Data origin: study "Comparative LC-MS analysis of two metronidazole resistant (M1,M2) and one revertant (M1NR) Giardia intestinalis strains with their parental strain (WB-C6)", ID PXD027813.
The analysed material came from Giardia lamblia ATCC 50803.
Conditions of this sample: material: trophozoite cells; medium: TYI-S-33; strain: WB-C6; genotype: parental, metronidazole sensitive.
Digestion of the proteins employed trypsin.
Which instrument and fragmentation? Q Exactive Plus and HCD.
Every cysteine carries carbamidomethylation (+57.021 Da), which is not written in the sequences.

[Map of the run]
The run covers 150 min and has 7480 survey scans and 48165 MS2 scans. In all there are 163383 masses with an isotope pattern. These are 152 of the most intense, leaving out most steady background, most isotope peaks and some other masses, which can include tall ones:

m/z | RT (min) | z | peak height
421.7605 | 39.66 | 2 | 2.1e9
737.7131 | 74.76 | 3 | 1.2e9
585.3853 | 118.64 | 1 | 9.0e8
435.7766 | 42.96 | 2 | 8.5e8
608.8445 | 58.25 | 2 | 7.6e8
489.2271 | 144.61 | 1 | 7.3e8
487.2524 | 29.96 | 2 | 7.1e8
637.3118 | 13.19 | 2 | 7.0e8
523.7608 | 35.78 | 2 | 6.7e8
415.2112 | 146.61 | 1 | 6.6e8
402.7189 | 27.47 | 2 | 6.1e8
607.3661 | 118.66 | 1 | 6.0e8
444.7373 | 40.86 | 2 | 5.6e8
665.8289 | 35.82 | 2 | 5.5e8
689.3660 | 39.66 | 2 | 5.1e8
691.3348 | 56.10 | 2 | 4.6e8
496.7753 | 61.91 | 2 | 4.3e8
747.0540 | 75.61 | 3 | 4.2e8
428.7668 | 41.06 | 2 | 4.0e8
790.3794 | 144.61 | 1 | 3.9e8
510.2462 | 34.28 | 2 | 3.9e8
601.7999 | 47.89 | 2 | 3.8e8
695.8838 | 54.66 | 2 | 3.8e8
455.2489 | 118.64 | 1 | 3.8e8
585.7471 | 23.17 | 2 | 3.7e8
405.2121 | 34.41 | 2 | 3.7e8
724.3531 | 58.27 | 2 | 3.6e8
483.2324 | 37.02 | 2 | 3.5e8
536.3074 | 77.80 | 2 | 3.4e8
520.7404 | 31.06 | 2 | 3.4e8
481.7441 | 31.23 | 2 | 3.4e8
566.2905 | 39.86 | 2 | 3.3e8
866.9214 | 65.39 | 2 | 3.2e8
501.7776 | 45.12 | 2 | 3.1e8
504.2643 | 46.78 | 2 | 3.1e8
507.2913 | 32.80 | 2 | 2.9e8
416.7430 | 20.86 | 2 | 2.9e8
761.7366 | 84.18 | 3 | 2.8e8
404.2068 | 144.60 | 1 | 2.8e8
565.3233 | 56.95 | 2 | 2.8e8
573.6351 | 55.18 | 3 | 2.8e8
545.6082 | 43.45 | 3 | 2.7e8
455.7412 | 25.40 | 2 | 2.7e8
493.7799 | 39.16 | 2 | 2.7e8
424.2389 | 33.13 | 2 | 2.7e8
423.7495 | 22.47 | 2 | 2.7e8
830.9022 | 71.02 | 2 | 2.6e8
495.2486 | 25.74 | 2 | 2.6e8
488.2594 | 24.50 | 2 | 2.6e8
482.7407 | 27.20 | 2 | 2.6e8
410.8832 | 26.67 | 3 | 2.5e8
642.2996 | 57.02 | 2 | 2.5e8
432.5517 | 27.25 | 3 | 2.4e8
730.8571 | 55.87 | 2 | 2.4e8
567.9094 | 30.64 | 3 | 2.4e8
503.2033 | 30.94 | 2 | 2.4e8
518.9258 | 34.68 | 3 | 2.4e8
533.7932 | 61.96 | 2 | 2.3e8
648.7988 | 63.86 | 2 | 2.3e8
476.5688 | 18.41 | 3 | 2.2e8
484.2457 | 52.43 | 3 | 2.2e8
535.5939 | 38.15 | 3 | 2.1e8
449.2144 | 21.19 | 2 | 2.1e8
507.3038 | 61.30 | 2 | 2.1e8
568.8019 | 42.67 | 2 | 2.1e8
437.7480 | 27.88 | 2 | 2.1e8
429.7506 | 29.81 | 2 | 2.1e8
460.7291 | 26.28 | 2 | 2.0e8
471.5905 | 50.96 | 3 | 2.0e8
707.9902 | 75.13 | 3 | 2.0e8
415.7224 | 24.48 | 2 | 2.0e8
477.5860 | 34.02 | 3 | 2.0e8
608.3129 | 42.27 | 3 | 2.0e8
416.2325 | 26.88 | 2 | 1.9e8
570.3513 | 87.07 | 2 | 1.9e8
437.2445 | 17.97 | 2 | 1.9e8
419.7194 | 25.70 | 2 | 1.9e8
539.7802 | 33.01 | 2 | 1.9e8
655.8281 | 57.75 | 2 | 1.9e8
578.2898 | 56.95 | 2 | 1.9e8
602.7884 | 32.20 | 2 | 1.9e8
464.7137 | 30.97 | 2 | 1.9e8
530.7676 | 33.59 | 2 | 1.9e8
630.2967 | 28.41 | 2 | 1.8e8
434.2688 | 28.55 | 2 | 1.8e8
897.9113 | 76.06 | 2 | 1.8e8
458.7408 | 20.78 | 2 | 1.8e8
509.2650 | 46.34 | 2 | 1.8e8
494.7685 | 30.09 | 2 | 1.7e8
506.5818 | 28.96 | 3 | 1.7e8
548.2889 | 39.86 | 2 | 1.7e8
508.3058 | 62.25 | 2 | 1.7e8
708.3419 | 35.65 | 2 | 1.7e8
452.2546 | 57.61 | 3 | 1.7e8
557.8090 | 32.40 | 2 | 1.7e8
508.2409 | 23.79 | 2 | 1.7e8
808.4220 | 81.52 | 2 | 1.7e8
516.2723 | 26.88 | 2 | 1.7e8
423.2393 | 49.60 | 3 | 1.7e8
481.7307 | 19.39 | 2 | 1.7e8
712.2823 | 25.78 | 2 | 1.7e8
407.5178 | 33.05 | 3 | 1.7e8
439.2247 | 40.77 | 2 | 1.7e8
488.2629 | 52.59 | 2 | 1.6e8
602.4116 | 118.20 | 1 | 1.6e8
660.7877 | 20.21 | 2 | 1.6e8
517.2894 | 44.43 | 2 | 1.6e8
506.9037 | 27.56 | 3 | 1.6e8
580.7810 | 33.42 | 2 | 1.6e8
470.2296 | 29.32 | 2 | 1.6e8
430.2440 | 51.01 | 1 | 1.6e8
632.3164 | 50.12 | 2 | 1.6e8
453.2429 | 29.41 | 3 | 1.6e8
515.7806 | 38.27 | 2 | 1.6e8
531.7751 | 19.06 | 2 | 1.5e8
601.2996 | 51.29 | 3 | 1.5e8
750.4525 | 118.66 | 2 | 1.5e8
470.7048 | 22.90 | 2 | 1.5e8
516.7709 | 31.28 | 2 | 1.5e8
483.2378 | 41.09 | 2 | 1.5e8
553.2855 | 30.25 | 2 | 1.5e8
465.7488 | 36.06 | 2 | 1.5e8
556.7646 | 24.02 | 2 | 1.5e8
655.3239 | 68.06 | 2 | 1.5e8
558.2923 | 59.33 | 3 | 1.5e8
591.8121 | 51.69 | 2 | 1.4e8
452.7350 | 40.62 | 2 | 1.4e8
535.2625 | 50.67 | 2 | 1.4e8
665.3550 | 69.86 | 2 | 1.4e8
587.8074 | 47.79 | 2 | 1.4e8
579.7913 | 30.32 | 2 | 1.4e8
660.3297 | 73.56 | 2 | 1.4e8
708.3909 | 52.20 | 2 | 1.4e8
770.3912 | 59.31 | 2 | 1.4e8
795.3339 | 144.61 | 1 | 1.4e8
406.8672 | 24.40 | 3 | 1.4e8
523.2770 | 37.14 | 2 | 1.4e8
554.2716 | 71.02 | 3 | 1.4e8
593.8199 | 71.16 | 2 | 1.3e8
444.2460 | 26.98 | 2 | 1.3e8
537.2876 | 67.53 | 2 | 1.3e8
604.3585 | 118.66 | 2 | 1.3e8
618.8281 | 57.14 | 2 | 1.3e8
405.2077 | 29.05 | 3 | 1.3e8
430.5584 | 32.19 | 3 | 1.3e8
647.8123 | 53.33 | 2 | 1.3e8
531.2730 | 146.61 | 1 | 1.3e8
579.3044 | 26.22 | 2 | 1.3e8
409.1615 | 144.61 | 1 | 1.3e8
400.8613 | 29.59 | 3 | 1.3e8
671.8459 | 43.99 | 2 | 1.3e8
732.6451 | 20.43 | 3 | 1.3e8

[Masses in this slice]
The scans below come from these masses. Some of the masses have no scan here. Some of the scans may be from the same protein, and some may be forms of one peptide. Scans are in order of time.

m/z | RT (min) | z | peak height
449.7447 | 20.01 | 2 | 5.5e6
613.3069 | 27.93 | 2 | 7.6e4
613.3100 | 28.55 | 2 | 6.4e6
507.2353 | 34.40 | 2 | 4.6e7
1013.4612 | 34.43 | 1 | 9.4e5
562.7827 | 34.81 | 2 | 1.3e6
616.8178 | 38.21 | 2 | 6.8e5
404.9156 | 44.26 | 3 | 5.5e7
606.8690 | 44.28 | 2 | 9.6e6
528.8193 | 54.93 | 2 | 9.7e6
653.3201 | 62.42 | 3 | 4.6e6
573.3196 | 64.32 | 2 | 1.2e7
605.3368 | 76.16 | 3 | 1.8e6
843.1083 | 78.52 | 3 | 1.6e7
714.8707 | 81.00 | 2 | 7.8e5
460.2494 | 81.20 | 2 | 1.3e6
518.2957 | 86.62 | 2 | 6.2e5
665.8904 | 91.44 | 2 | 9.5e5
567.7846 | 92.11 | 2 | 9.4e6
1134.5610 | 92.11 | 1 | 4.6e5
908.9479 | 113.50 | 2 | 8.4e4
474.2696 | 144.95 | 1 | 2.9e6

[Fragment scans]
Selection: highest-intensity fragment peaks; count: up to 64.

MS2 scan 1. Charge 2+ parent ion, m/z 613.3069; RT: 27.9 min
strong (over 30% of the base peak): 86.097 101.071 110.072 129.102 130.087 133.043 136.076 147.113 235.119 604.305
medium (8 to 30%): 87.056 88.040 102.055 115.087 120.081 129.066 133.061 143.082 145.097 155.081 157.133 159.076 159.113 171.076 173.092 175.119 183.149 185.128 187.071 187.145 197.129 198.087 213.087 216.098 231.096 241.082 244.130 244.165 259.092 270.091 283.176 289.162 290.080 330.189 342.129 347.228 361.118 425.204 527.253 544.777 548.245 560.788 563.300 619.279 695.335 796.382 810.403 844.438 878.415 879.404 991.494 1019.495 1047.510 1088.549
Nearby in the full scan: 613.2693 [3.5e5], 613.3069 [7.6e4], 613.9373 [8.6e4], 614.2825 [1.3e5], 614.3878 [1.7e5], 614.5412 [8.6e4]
Fragment annotation:
  147.113 y1
  347.228 y3
  563.300 y5
  878.415 y8
  991.494 y9
  1088.549 y10
  544.777 y10++
  235.119 b2
  129.102 y1-H2O
  130.087 y1-NH3
  330.189 b3-H2O
  604.305 parent-H2O++
  86.097 L/I immonium
  88.040 D immonium
  102.055 E immonium
  110.072 H immonium
Possible identities: {"HPLDAESESLK": "almost certain"}
Protein: Peter pan protein (GL50803_0015566, A8BFL3)

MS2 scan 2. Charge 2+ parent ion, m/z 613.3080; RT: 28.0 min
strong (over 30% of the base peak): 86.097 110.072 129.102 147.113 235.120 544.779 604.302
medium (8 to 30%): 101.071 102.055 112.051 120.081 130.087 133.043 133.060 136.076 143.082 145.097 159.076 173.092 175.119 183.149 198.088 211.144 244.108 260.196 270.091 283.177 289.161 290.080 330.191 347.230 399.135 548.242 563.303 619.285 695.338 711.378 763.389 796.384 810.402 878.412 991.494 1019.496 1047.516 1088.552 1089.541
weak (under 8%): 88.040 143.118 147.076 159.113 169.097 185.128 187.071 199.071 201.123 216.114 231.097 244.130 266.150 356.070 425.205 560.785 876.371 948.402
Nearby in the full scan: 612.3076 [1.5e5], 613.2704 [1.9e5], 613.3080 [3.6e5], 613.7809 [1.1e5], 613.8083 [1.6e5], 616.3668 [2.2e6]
The same precursor as scan 1 and at about the same time. Recurring here: scan 1's b2, y1, y3, y5, y8, y9, y10 and y10++.
Fragment annotation:
  147.113 y1
  260.196 y2
  347.230 y3
  563.303 y5
  763.389 y7
  878.412 y8
  991.494 y9
  1088.552 y10
  544.779 y10++
  235.120 b2
  129.102 y1-H2O
  130.087 y1-NH3
  330.191 b3-H2O
  948.402 b9-H2O
  604.302 parent-H2O++
  159.076 internal DA-CO
  183.149 internal PL-CO
  187.071 internal DA
  201.123 internal SL
  211.144 internal PL
  86.097 L/I immonium
  88.040 D immonium
  102.055 E immonium
  110.072 H immonium
Possible identities: {"HPLDAESESLK": "almost certain"}
Protein: Peter pan protein (GL50803_0015566, A8BFL3)

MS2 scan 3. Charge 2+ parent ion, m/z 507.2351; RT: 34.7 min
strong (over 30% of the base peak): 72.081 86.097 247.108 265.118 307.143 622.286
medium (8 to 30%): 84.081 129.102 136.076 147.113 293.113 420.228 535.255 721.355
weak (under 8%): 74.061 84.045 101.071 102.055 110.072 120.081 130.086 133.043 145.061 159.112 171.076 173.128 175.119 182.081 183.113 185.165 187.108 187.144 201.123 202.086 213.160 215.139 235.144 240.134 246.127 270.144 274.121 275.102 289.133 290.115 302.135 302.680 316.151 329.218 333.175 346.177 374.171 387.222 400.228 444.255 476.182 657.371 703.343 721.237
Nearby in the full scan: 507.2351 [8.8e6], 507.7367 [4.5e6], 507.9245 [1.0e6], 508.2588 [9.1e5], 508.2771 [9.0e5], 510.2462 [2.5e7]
Fragment annotation:
  147.113 y1
  307.143 y2
  420.228 y3
  535.255 y4
  622.286 y5
  721.355 y6
  293.113 b2
  129.102 y1-H2O
  130.086 y1-NH3
  289.133 y2-H2O
  290.115 y2-NH3
  703.343 y6-H2O
  275.102 b2-H2O
  374.171 b3-H2O
  102.055 a1
  265.118 a2
  159.112 internal VS-CO
  187.108 internal VS
  246.127 internal IC-CO
  274.121 internal IC
  302.135 internal VSD
  316.151 internal SDI
  476.182 internal SDIC
  72.081 V immonium
  84.045 E-H2O immonium
  84.081 K-NH3 immonium
  86.097 L/I immonium
  133.043 C(cam) immonium
  136.076 Y immonium
Possible identities: {"EYVSDICK": "almost certain"}
Protein: Trophozoite antigen GTA-2 (GL50803_0015427, A0A644F2V1)

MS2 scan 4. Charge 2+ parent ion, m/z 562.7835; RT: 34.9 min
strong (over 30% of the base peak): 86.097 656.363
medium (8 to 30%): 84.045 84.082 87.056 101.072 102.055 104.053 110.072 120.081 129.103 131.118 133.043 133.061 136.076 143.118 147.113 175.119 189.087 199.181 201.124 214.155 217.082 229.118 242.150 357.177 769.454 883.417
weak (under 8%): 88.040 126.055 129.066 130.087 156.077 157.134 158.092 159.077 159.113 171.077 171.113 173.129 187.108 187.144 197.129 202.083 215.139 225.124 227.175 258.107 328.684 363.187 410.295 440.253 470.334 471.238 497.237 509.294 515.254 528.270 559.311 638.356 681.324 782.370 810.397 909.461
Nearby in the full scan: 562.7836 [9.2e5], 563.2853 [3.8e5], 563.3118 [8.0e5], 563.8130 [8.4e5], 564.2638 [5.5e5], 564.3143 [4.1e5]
Fragment annotation:
  175.119 y1
  681.324 y5
  782.370 y6
  883.417 y7
  242.150 b2
  158.092 y1-NH3
  497.237 y8-H2O++
  225.124 b2-NH3
  528.270 b5-NH3
  214.155 a2
  84.045 E-H2O immonium
  86.097 L/I immonium
  101.072 Q immonium
  102.055 E immonium
  120.081 F immonium
Possible identities: {"IQTTTEEFR": "almost certain"}
Protein: Dynein regulatory complex subunit 2 (GL50803_0023357, A8BT62)
Likely co-fragmented peptide: VEQIPPVSEK (2+), giving y1 147.113, b2 229.118, b3 357.177, y3 363.187, y5 559.311, y6 656.363

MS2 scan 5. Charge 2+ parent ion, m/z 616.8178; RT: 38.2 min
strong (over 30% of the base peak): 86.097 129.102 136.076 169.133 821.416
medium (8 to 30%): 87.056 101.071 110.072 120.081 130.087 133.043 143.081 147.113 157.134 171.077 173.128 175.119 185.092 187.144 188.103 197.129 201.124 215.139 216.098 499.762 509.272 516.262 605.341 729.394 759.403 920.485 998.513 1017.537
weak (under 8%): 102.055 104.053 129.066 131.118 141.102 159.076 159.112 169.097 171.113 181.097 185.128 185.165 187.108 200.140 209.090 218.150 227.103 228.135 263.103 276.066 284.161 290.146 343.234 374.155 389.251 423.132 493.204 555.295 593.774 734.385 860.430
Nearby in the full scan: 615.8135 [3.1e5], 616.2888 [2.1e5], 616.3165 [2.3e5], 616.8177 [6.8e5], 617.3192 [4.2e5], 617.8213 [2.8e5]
Fragment annotation:
  175.119 y1
  605.341 y5
  734.385 y6
  821.416 y7
  920.485 y8
  1017.537 y9
  509.272 y9++
  216.098 b2
  87.056 a1
  188.103 a2
  284.161 internal PVS
  102.055 E immonium
  136.076 Y immonium
Possible identities: {"NTPVSEPYVAR": "highly likely"}
Protein: Uncharacterized protein (GL50803_006367, A8BT95)

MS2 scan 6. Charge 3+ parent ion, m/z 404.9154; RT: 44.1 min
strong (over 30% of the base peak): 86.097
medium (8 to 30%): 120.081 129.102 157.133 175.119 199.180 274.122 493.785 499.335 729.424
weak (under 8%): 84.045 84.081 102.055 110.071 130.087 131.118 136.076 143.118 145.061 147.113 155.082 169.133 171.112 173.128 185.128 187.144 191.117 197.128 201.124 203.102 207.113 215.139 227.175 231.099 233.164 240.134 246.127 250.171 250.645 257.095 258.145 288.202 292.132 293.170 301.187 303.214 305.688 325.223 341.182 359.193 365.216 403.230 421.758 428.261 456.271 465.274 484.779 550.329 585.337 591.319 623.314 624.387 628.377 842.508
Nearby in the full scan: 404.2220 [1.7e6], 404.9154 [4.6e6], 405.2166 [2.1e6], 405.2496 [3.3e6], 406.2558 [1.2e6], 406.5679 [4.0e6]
Fragment annotation:
  175.119 y1
  303.214 y2
  499.335 y4
  250.171 y4++
  628.377 y5
  729.424 y6
  365.216 y6++
  842.508 y7
  421.758 y7++
  465.274 y8++
  493.785 y9++
  550.329 y10++
  227.175 b2
  305.688 y5-H2O++
  456.271 y8-H2O++
  484.779 y9-H2O++
  199.180 a2
  143.118 internal LG-CO
  145.061 internal GS
  169.133 internal PV-CO
  171.112 internal LG
  173.128 internal SL-CO
  187.144 internal LT-CO
  197.128 internal PV
  201.124 internal SL
  203.102 internal TE-CO
  215.139 internal LT
  231.099 internal TE
  240.134 internal LGS-H2O
  258.145 internal LGS
  325.223 internal PVK
  359.193 internal GSLT
  84.045 E-H2O immonium
  84.081 K-NH3 immonium
  86.097 L/I immonium
  102.055 E immonium
Possible identities: {"LLGSLTEPVKR": "almost certain"}
Protein: Trophozoite antigen GTA-2 (GL50803_0015427, A0A644F2V1)

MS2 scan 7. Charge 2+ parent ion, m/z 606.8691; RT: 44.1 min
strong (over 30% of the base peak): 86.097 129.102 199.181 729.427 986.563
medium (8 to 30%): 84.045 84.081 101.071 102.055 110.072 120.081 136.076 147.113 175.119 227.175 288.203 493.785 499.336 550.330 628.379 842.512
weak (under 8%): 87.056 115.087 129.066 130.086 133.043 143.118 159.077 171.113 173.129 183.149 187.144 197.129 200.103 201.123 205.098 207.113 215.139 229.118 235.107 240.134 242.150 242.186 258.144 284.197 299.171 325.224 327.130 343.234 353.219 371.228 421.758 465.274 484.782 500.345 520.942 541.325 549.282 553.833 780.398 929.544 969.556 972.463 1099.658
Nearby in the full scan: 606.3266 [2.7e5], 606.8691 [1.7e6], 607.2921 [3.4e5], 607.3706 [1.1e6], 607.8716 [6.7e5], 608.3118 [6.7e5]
The same neutral mass as scan 6, in a different charge state and at about the same time. Recurring here: scan 6's y4, y5, y6, y7, y7++, y8++, y9++ and y10++.
Fragment annotation:
  175.119 y1
  499.336 y4
  628.379 y5
  729.427 y6
  842.512 y7
  421.758 y7++
  929.544 y8
  465.274 y8++
  986.563 y9
  493.785 y9++
  1099.658 y10
  550.330 y10++
  227.175 b2
  284.197 b3
  371.228 b4
  484.782 y9-H2O++
  541.325 y10-H2O++
  353.219 b4-H2O
  199.181 a2
  343.234 a4
  143.118 internal LG-CO
  171.113 internal LG
  173.129 internal SL-CO
  187.144 internal LT-CO
  197.129 internal PV
  201.123 internal SL
  215.139 internal LT
  240.134 internal LGS-H2O
  258.144 internal LGS
  325.224 internal PVK
  84.045 E-H2O immonium
  84.081 K-NH3 immonium
  86.097 L/I immonium
  102.055 E immonium
Possible identities: {"LLGSLTEPVKR": "almost certain"}
Protein: Trophozoite antigen GTA-2 (GL50803_0015427, A0A644F2V1)

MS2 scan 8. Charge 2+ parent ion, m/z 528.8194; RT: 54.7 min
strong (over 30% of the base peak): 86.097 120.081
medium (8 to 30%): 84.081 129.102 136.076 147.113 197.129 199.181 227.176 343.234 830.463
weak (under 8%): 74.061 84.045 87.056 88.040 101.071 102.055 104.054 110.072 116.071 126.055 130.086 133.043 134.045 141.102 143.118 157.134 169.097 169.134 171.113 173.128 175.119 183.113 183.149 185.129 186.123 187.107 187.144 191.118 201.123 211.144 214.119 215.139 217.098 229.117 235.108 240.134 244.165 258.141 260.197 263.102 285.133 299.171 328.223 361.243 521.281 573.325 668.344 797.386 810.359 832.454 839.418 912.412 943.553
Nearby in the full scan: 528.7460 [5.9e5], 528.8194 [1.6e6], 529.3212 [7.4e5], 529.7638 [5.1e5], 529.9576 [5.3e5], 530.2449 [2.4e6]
Relative to scan 7, the neutral mass is about 156.10 Da lighter. Recurring here: scan 7's b2. Shifted by that mass: that scan's y4 to 343.234 (y3 here), y6 to 573.325 (y5 here), y9 to 830.463 (y8 here), y10 to 943.553 (y9 here).
Fragment annotation:
  147.113 y1
  343.234 y3
  573.325 y5
  830.463 y8
  943.553 y9
  227.176 b2
  129.102 y1-H2O
  130.086 y1-NH3
  199.181 a2
  143.118 internal LG-CO
  169.134 internal PV-CO
  171.113 internal LG
  173.128 internal SL-CO
  183.113 internal SL-H2O
  187.144 internal LT-CO
  197.129 internal PV
  201.123 internal SL
  215.139 internal LT
  74.061 T immonium
  84.045 E-H2O immonium
  84.081 K-NH3 immonium
  86.097 L/I immonium
  102.055 E immonium
Possible identities: {"LLGSLTEPVK": "almost certain"}
Protein: Trophozoite antigen GTA-2 (GL50803_0015427, A0A644F2V1)

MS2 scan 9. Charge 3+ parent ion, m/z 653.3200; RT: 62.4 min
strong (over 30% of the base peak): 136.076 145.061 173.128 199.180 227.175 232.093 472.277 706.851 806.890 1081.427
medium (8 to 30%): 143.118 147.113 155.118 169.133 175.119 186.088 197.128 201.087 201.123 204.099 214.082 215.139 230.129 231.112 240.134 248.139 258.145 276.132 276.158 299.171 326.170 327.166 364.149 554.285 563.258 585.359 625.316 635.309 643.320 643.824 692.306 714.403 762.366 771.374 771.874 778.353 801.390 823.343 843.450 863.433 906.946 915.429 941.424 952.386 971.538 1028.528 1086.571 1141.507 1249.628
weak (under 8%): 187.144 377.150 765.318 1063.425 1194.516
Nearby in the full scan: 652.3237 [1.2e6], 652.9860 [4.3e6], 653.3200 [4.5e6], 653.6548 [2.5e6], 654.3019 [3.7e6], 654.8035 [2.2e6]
Fragment annotation:
  147.113 y1
  276.158 y2
  472.277 y4
  585.359 y5
  714.403 y6
  843.450 y7
  971.538 y8
  1086.571 y9
  1249.628 y10
  625.316 y10++
  706.851 y11++
  771.374 y12++
  806.890 y13++
  863.433 y14++
  906.946 y15++
  145.061 b2
  232.093 b3
  258.145 y2-H2O
  762.366 y12-H2O++
  214.082 b3-H2O
  327.166 b4-H2O
  204.099 a3
  169.133 internal PV-CO
  173.128 internal SL-CO
  197.128 internal PV
  201.087 internal AE
  201.123 internal SL
  326.170 internal PVE
  364.149 internal AEY
  136.076 Y immonium
  771.874 y12++ isotope
Possible identities: {"SGSLAEYYDKEEIPVEK via the M+1 peak": "almost certain"}
Protein: non-specific serine/threonine protein kinase (GL50803_006680, A8BSN8)

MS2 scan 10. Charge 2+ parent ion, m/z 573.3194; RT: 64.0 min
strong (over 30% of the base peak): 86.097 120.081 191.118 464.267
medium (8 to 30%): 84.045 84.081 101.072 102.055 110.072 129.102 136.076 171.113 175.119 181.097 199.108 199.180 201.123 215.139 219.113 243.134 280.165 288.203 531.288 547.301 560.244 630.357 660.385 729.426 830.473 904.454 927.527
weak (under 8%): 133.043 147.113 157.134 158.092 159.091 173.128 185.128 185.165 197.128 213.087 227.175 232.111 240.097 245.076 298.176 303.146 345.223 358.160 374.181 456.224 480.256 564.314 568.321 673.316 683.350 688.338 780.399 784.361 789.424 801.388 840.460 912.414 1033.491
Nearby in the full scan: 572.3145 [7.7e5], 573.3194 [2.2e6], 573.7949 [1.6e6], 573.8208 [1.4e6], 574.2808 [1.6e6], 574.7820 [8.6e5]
Fragment annotation:
  175.119 y1
  288.203 y2
  531.288 y4
  630.357 y5
  729.426 y6
  830.473 y7
  927.527 y8
  464.267 y8++
  219.113 b2
  158.092 y1-NH3
  191.118 a2
  564.314 parent-H2O++
  171.113 internal PT-CO
  173.128 internal TV-CO
  181.097 internal PT-H2O
  199.108 internal PT
  201.123 internal TV
  215.139 internal EI-CO
  243.134 internal EI
  280.165 internal PTV-H2O
  298.176 internal PTV
  84.045 E-H2O immonium
  86.097 L/I immonium
  102.055 E immonium
  120.081 F immonium
Possible identities: {"AFPTVVNEIR": "almost certain"}
Protein: Trophozoite antigen GTA-2 (GL50803_0015427, A0A644F2V1)

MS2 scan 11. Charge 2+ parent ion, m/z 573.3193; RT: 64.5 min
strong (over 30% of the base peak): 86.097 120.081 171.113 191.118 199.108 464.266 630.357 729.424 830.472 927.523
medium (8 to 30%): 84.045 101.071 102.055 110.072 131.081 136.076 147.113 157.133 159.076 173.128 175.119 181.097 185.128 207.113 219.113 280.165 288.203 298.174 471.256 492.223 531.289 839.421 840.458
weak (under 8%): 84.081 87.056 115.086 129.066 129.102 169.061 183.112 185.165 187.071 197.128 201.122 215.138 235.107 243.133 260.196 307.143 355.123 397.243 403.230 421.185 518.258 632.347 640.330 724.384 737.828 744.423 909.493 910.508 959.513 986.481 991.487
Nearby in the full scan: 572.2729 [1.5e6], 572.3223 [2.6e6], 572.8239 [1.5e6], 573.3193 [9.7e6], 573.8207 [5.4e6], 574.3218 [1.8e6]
The same precursor as scan 10. Shared peaks include that scan's y1, y2, y4, y5, y6, y7, y8 and y8++.
Fragment annotation:
  175.119 y1
  288.203 y2
  531.289 y4
  630.357 y5
  729.424 y6
  830.472 y7
  927.523 y8
  464.266 y8++
  219.113 b2
  191.118 a2
  171.113 internal PT-CO
  173.128 internal TV-CO
  181.097 internal PT-H2O
  183.112 internal TV-H2O
  199.108 internal PT
  201.122 internal TV
  215.138 internal EI-CO
  243.133 internal EI
  280.165 internal PTV-H2O
  298.174 internal PTV
  397.243 internal PTVV
  640.330 internal PTVVNE
  84.045 E-H2O immonium
  86.097 L/I immonium
  87.056 N immonium
  102.055 E immonium
  120.081 F immonium
Possible identities: {"AFPTVVNEIR": "almost certain"}
Protein: Trophozoite antigen GTA-2 (GL50803_0015427, A0A644F2V1)

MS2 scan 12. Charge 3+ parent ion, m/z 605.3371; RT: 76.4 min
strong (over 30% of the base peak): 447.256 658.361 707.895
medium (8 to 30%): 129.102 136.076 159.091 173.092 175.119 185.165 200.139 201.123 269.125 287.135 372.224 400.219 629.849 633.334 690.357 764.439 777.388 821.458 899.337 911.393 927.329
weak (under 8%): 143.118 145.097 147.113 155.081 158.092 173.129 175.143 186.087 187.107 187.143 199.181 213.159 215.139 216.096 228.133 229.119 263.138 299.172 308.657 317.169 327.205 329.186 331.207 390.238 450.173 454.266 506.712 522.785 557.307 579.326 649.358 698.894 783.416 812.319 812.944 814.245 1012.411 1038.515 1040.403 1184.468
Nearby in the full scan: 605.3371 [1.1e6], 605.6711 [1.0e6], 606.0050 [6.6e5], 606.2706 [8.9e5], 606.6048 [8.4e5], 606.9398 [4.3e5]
Fragment annotation:
  175.119 y1
  331.207 y3
  557.307 y5
  522.785 y9++
  579.326 y10++
  629.849 y11++
  658.361 y12++
  707.895 y13++
  764.439 y14++
  821.458 y15++
  173.092 b2
  287.135 b3
  400.219 b4
  158.092 y1-NH3
  783.416 y7-NH3
  649.358 y12-H2O++
  698.894 y13-H2O++
  812.944 y15-NH3++
  155.081 b2-H2O
  269.125 b3-H2O
  145.097 a2
  372.224 a4
  173.129 internal LS-CO
  185.165 internal LV-CO
  187.143 internal TL-CO
  200.139 internal NL-CO
  201.123 internal LS
  213.159 internal LV
  215.139 internal TL
  216.096 internal TN
  228.133 internal NL
  229.119 internal EV
  327.205 internal NLV
Possible identities: {"ATNLVGTLMLSRPEVGR": "almost certain"}
Protein: Trophozoite antigen GTA-2 (GL50803_0015427, A0A644F2V1)

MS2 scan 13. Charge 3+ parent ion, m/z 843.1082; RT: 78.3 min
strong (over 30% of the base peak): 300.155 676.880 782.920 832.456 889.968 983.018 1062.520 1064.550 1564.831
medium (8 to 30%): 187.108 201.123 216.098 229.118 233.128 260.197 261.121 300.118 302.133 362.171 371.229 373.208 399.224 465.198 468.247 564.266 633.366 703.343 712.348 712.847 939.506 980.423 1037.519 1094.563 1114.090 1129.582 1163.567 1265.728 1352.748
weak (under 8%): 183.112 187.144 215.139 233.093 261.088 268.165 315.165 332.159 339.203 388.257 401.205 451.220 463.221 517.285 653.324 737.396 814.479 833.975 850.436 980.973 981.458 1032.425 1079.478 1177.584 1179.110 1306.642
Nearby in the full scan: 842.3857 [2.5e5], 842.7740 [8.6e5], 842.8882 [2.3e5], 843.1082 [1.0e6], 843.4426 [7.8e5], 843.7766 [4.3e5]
Fragment annotation:
  260.197 y2
  388.257 y3
  1265.728 y11
  633.366 y11++
  1352.748 y12
  676.880 y12++
  1564.831 y14
  782.920 y14++
  832.456 y15++
  889.968 y16++
  939.506 y17++
  983.018 y18++
  1064.550 y19++
  1114.090 y20++
  300.155 b3
  399.224 b4
  371.229 y3-NH3
  183.112 internal SI-H2O
  187.108 internal SV
  201.123 internal SI
  229.118 internal EV
  300.118 internal PDS
  302.133 internal SVD
  401.205 internal SVDV
  465.198 internal YSVD
Possible identities: {"GIEVYSVDVPDSPPTRPSIEQLK via the M+1 peak": "almost certain"}
Protein: Trophozoite antigen GTA-2 (GL50803_0015427, A0A644F2V1)

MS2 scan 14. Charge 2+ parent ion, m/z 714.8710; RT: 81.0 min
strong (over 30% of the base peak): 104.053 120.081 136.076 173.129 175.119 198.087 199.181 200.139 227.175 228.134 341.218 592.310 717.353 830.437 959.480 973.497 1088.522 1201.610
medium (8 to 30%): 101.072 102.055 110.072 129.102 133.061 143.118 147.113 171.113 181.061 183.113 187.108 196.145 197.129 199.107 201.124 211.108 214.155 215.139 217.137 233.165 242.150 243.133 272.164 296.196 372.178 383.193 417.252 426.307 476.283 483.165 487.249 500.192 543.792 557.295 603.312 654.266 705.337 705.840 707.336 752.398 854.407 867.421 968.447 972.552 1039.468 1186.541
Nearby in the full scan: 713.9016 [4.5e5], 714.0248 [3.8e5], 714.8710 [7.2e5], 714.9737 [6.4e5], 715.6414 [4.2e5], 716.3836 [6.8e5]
Fragment annotation:
  175.119 y1
  603.312 y5
  717.353 y6
  830.437 y7
  959.480 y8
  1088.522 y9
  1201.610 y10
  228.134 b2
  341.218 b3
  211.108 b2-NH3
  200.139 a2
  372.178 internal LEE
  102.055 E immonium
Possible identities: {"LNLEEINADLER": "almost certain"}
Protein: Dynein regulatory complex subunit 2 (GL50803_0023357, A8BT62)

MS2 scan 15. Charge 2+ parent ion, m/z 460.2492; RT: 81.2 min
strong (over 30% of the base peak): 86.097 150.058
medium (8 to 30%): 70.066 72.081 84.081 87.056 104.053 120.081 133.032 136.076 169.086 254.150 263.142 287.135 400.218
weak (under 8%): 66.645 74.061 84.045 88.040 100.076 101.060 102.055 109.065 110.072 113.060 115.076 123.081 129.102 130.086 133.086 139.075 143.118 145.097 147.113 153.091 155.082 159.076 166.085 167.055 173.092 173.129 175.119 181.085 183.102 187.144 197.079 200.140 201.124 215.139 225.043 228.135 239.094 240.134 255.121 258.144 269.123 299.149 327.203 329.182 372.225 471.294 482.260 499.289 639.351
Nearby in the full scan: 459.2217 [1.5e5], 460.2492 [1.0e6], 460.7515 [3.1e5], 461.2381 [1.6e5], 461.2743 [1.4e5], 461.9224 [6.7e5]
Relative to scan 12, this peptide measures about 894.51 Da lighter. The peaks in common include scan 12's b2, b3 and b4.
Fragment annotation:
  150.058 y1
  263.142 y2
  173.092 b2
  287.135 b3
  400.218 b4
  499.289 b5
  155.082 b2-H2O
  269.123 b3-H2O
  482.260 b5-NH3
  639.351 b7-H2O
  145.097 a2
  372.225 a4
  471.294 a5
  159.076 internal GT
  187.144 internal TL-CO
  200.140 internal NL-CO
  215.139 internal TL
  228.135 internal NL
  240.134 internal VGT-H2O
  258.144 internal VGT
  327.203 internal NLV
  329.182 internal TNL
  72.081 V immonium
  74.061 T immonium
  86.097 L/I immonium
  87.056 N immonium
  104.053 M immonium
Possible identities: {"ATNLVGTLM": "almost certain"}
Protein: Trophozoite antigen GTA-2 (GL50803_0015427, A0A644F2V1)

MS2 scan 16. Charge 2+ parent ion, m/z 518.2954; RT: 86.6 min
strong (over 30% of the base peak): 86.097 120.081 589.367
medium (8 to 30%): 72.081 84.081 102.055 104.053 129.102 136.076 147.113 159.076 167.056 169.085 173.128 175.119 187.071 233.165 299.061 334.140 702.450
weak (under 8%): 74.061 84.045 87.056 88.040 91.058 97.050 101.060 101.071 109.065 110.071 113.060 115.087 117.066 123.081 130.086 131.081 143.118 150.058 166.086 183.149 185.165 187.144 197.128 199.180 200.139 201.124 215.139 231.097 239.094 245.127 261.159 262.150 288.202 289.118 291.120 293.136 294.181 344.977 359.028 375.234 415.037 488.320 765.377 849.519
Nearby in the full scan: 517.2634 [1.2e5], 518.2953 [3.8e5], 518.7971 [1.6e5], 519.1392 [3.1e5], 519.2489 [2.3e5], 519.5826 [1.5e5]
Fragment annotation:
  175.119 y1
  262.150 y2
  375.234 y3
  488.320 y4
  589.367 y5
  702.450 y6
  849.519 y7
  187.071 b2
  334.140 b3
  245.127 y2-NH3
  88.040 a1
  159.076 a2
  173.128 internal LS-CO
  187.144 internal IT-CO
  197.128 internal IT-H2O
  201.124 internal LS
  215.139 internal IT
  233.165 internal FI-CO
  261.159 internal FI
  74.061 T immonium
  86.097 L/I immonium
  120.081 F immonium
Possible identities: {"DAFITLLSR": "almost certain"}
Protein: Dynein regulatory complex subunit 2 (GL50803_0023357, A8BT62)

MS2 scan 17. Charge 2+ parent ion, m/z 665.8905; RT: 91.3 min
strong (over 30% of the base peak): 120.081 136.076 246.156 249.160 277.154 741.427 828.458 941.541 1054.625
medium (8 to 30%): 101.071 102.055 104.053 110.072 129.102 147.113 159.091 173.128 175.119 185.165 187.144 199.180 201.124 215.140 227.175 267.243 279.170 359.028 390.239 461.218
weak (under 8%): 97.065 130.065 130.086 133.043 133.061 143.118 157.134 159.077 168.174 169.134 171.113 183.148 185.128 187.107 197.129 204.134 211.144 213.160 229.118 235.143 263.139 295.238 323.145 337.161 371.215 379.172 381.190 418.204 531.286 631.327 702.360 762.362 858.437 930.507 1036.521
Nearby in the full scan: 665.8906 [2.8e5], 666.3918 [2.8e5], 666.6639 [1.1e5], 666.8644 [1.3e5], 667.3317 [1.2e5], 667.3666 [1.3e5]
Fragment annotation:
  175.119 y1
  246.156 y2
  418.204 y4
  531.286 y5
  741.427 y7
  371.215 y7++
  828.458 y8
  941.541 y9
  1054.625 y10
  277.154 b2
  390.239 b3
  249.160 a2
  143.118 internal LG-CO
  171.113 internal LG
  173.128 internal IS-CO
  183.148 internal PL-CO
  199.180 internal II-CO
  201.124 internal IS
  211.144 internal PL
  227.175 internal II
  136.076 Y immonium
Possible identities: {"LYIISPLLGDAR": "almost certain"}
Protein: non-specific serine/threonine protein kinase (GL50803_006680, A8BSN8)

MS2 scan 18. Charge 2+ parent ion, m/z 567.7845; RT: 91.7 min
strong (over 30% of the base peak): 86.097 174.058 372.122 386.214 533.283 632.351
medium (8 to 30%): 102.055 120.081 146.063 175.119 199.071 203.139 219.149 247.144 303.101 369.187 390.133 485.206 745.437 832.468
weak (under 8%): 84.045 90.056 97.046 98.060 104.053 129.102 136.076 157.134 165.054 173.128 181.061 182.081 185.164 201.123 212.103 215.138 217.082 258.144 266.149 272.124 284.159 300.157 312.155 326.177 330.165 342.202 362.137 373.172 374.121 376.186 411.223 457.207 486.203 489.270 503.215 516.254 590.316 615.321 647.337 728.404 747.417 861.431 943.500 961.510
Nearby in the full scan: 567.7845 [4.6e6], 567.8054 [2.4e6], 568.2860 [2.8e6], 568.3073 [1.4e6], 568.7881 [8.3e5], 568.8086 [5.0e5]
Fragment annotation:
  175.119 y1
  386.214 y3
  533.283 y4
  632.351 y5
  745.437 y6
  832.468 y7
  961.510 y8
  174.058 b1
  303.101 b2
  390.133 b3
  503.215 b4
  369.187 y3-NH3
  516.254 y4-NH3
  615.321 y5-NH3
  728.404 y6-NH3
  943.500 y8-H2O
  372.122 b3-H2O
  485.206 b4-H2O
  146.063 a1
  362.137 a3
  173.128 internal SI-CO
  199.071 internal ES-H2O
  201.123 internal SI
  212.103 internal PN
  217.082 internal ES
  219.149 internal VF-CO
  247.144 internal VF
  312.155 internal ESI-H2O
  330.165 internal ESI
  84.045 E-H2O immonium
  86.097 L/I immonium
  102.055 E immonium
  104.053 M immonium
  120.081 F immonium
Possible identities: {"[Acetyl]-MESIVFPNR": "almost certain"}
Protein: Trophozoite antigen GTA-2 (GL50803_0015427, A0A644F2V1)

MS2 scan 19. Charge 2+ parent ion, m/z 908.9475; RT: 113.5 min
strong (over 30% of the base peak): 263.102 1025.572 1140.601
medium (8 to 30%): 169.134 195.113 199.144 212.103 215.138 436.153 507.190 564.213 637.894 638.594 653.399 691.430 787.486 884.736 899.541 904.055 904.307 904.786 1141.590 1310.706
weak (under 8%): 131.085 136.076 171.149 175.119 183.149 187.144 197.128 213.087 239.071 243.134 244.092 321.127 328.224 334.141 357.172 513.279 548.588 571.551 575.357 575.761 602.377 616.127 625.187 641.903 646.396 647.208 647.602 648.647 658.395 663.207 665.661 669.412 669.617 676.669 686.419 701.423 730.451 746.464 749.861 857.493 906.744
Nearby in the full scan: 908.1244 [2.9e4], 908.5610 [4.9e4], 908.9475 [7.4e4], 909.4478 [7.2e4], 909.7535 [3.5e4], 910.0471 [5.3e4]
Fragment annotation:
  175.119 y1
  658.395 y5
  857.493 y7
  1025.572 y9
  1140.601 y10
  1310.706 y12
  321.127 b2
  436.153 b3
  507.190 b4
  564.213 b5
  244.092 internal DAG
  334.141 internal FDA
Possible identities: {"[Acetyl]-MFDAGLDPAAQLELQR": "almost certain"}
Protein: Dynein regulatory complex subunit 2 (GL50803_0023357, A8BT62)

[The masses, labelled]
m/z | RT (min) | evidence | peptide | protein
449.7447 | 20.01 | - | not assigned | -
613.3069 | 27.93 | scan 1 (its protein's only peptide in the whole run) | HPLDAESESLK | Peter pan protein (A8BFL3) (rests on one peptide)
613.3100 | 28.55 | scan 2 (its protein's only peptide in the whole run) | HPLDAESESLK | Peter pan protein (A8BFL3) (rests on one peptide)
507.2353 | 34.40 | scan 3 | EYVSDICK | Trophozoite antigen GTA-2 (A0A644F2V1)
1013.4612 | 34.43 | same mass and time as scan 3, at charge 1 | EYVSDICK | Trophozoite antigen GTA-2 (A0A644F2V1)
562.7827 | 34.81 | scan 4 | IQTTTEEFR | Dynein regulatory complex subunit 2 (A8BT62)
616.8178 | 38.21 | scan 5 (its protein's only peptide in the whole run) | NTPVSEPYVAR | Uncharacterized protein (A8BT95) (rests on one peptide)
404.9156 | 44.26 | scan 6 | LLGSLTEPVKR | Trophozoite antigen GTA-2 (A0A644F2V1)
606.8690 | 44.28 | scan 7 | LLGSLTEPVKR | Trophozoite antigen GTA-2 (A0A644F2V1)
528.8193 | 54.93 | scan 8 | LLGSLTEPVK | Trophozoite antigen GTA-2 (A0A644F2V1)
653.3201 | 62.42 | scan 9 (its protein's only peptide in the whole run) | SGSLAEYYDKEEIPVEK via the M+1 peak | non-specific serine/threonine protein kinase (A8BSN8) (rests on one peptide)
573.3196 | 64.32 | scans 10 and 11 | AFPTVVNEIR | Trophozoite antigen GTA-2 (A0A644F2V1)
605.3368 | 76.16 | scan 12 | ATNLVGTLMLSRPEVGR | Trophozoite antigen GTA-2 (A0A644F2V1)
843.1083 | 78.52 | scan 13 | GIEVYSVDVPDSPPTRPSIEQLK via the M+1 peak | Trophozoite antigen GTA-2 (A0A644F2V1)
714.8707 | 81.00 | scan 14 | LNLEEINADLER | Dynein regulatory complex subunit 2 (A8BT62)
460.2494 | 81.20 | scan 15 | ATNLVGTLM | Trophozoite antigen GTA-2 (A0A644F2V1)
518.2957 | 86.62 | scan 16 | DAFITLLSR | Dynein regulatory complex subunit 2 (A8BT62)
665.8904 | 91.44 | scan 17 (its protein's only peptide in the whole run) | LYIISPLLGDAR | non-specific serine/threonine protein kinase (A8BSN8) (rests on one peptide)
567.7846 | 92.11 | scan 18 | [Acetyl]-MESIVFPNR | Trophozoite antigen GTA-2 (A0A644F2V1)
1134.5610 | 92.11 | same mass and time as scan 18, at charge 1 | [Acetyl]-MESIVFPNR | Trophozoite antigen GTA-2 (A0A644F2V1)
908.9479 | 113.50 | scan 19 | [Acetyl]-MFDAGLDPAAQLELQR | Dynein regulatory complex subunit 2 (A8BT62)
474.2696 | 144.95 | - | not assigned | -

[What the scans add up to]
- Scans 3, 6, 7, 8, 10, 11, 12, 13, 15 and 18: 8 peptides of Trophozoite antigen GTA-2 (GL50803_0015427, A0A644F2V1). These scans cover residues 1-9, 16-25, 42-49, 52-74, 170-180 and 200-216 of its 225 residues.
- Scans 4, 14, 16 and 19: 4 peptides of Dynein regulatory complex subunit 2 (GL50803_0023357, A8BT62). These scans cover residues 1-16, 87-95, 204-215 and 270-278 of its 449 residues.
- Scans 9 and 17: 2 peptides of non-specific serine/threonine protein kinase (GL50803_006680, A8BSN8). These scans cover residues 9-25 and 114-125 of its 349 residues.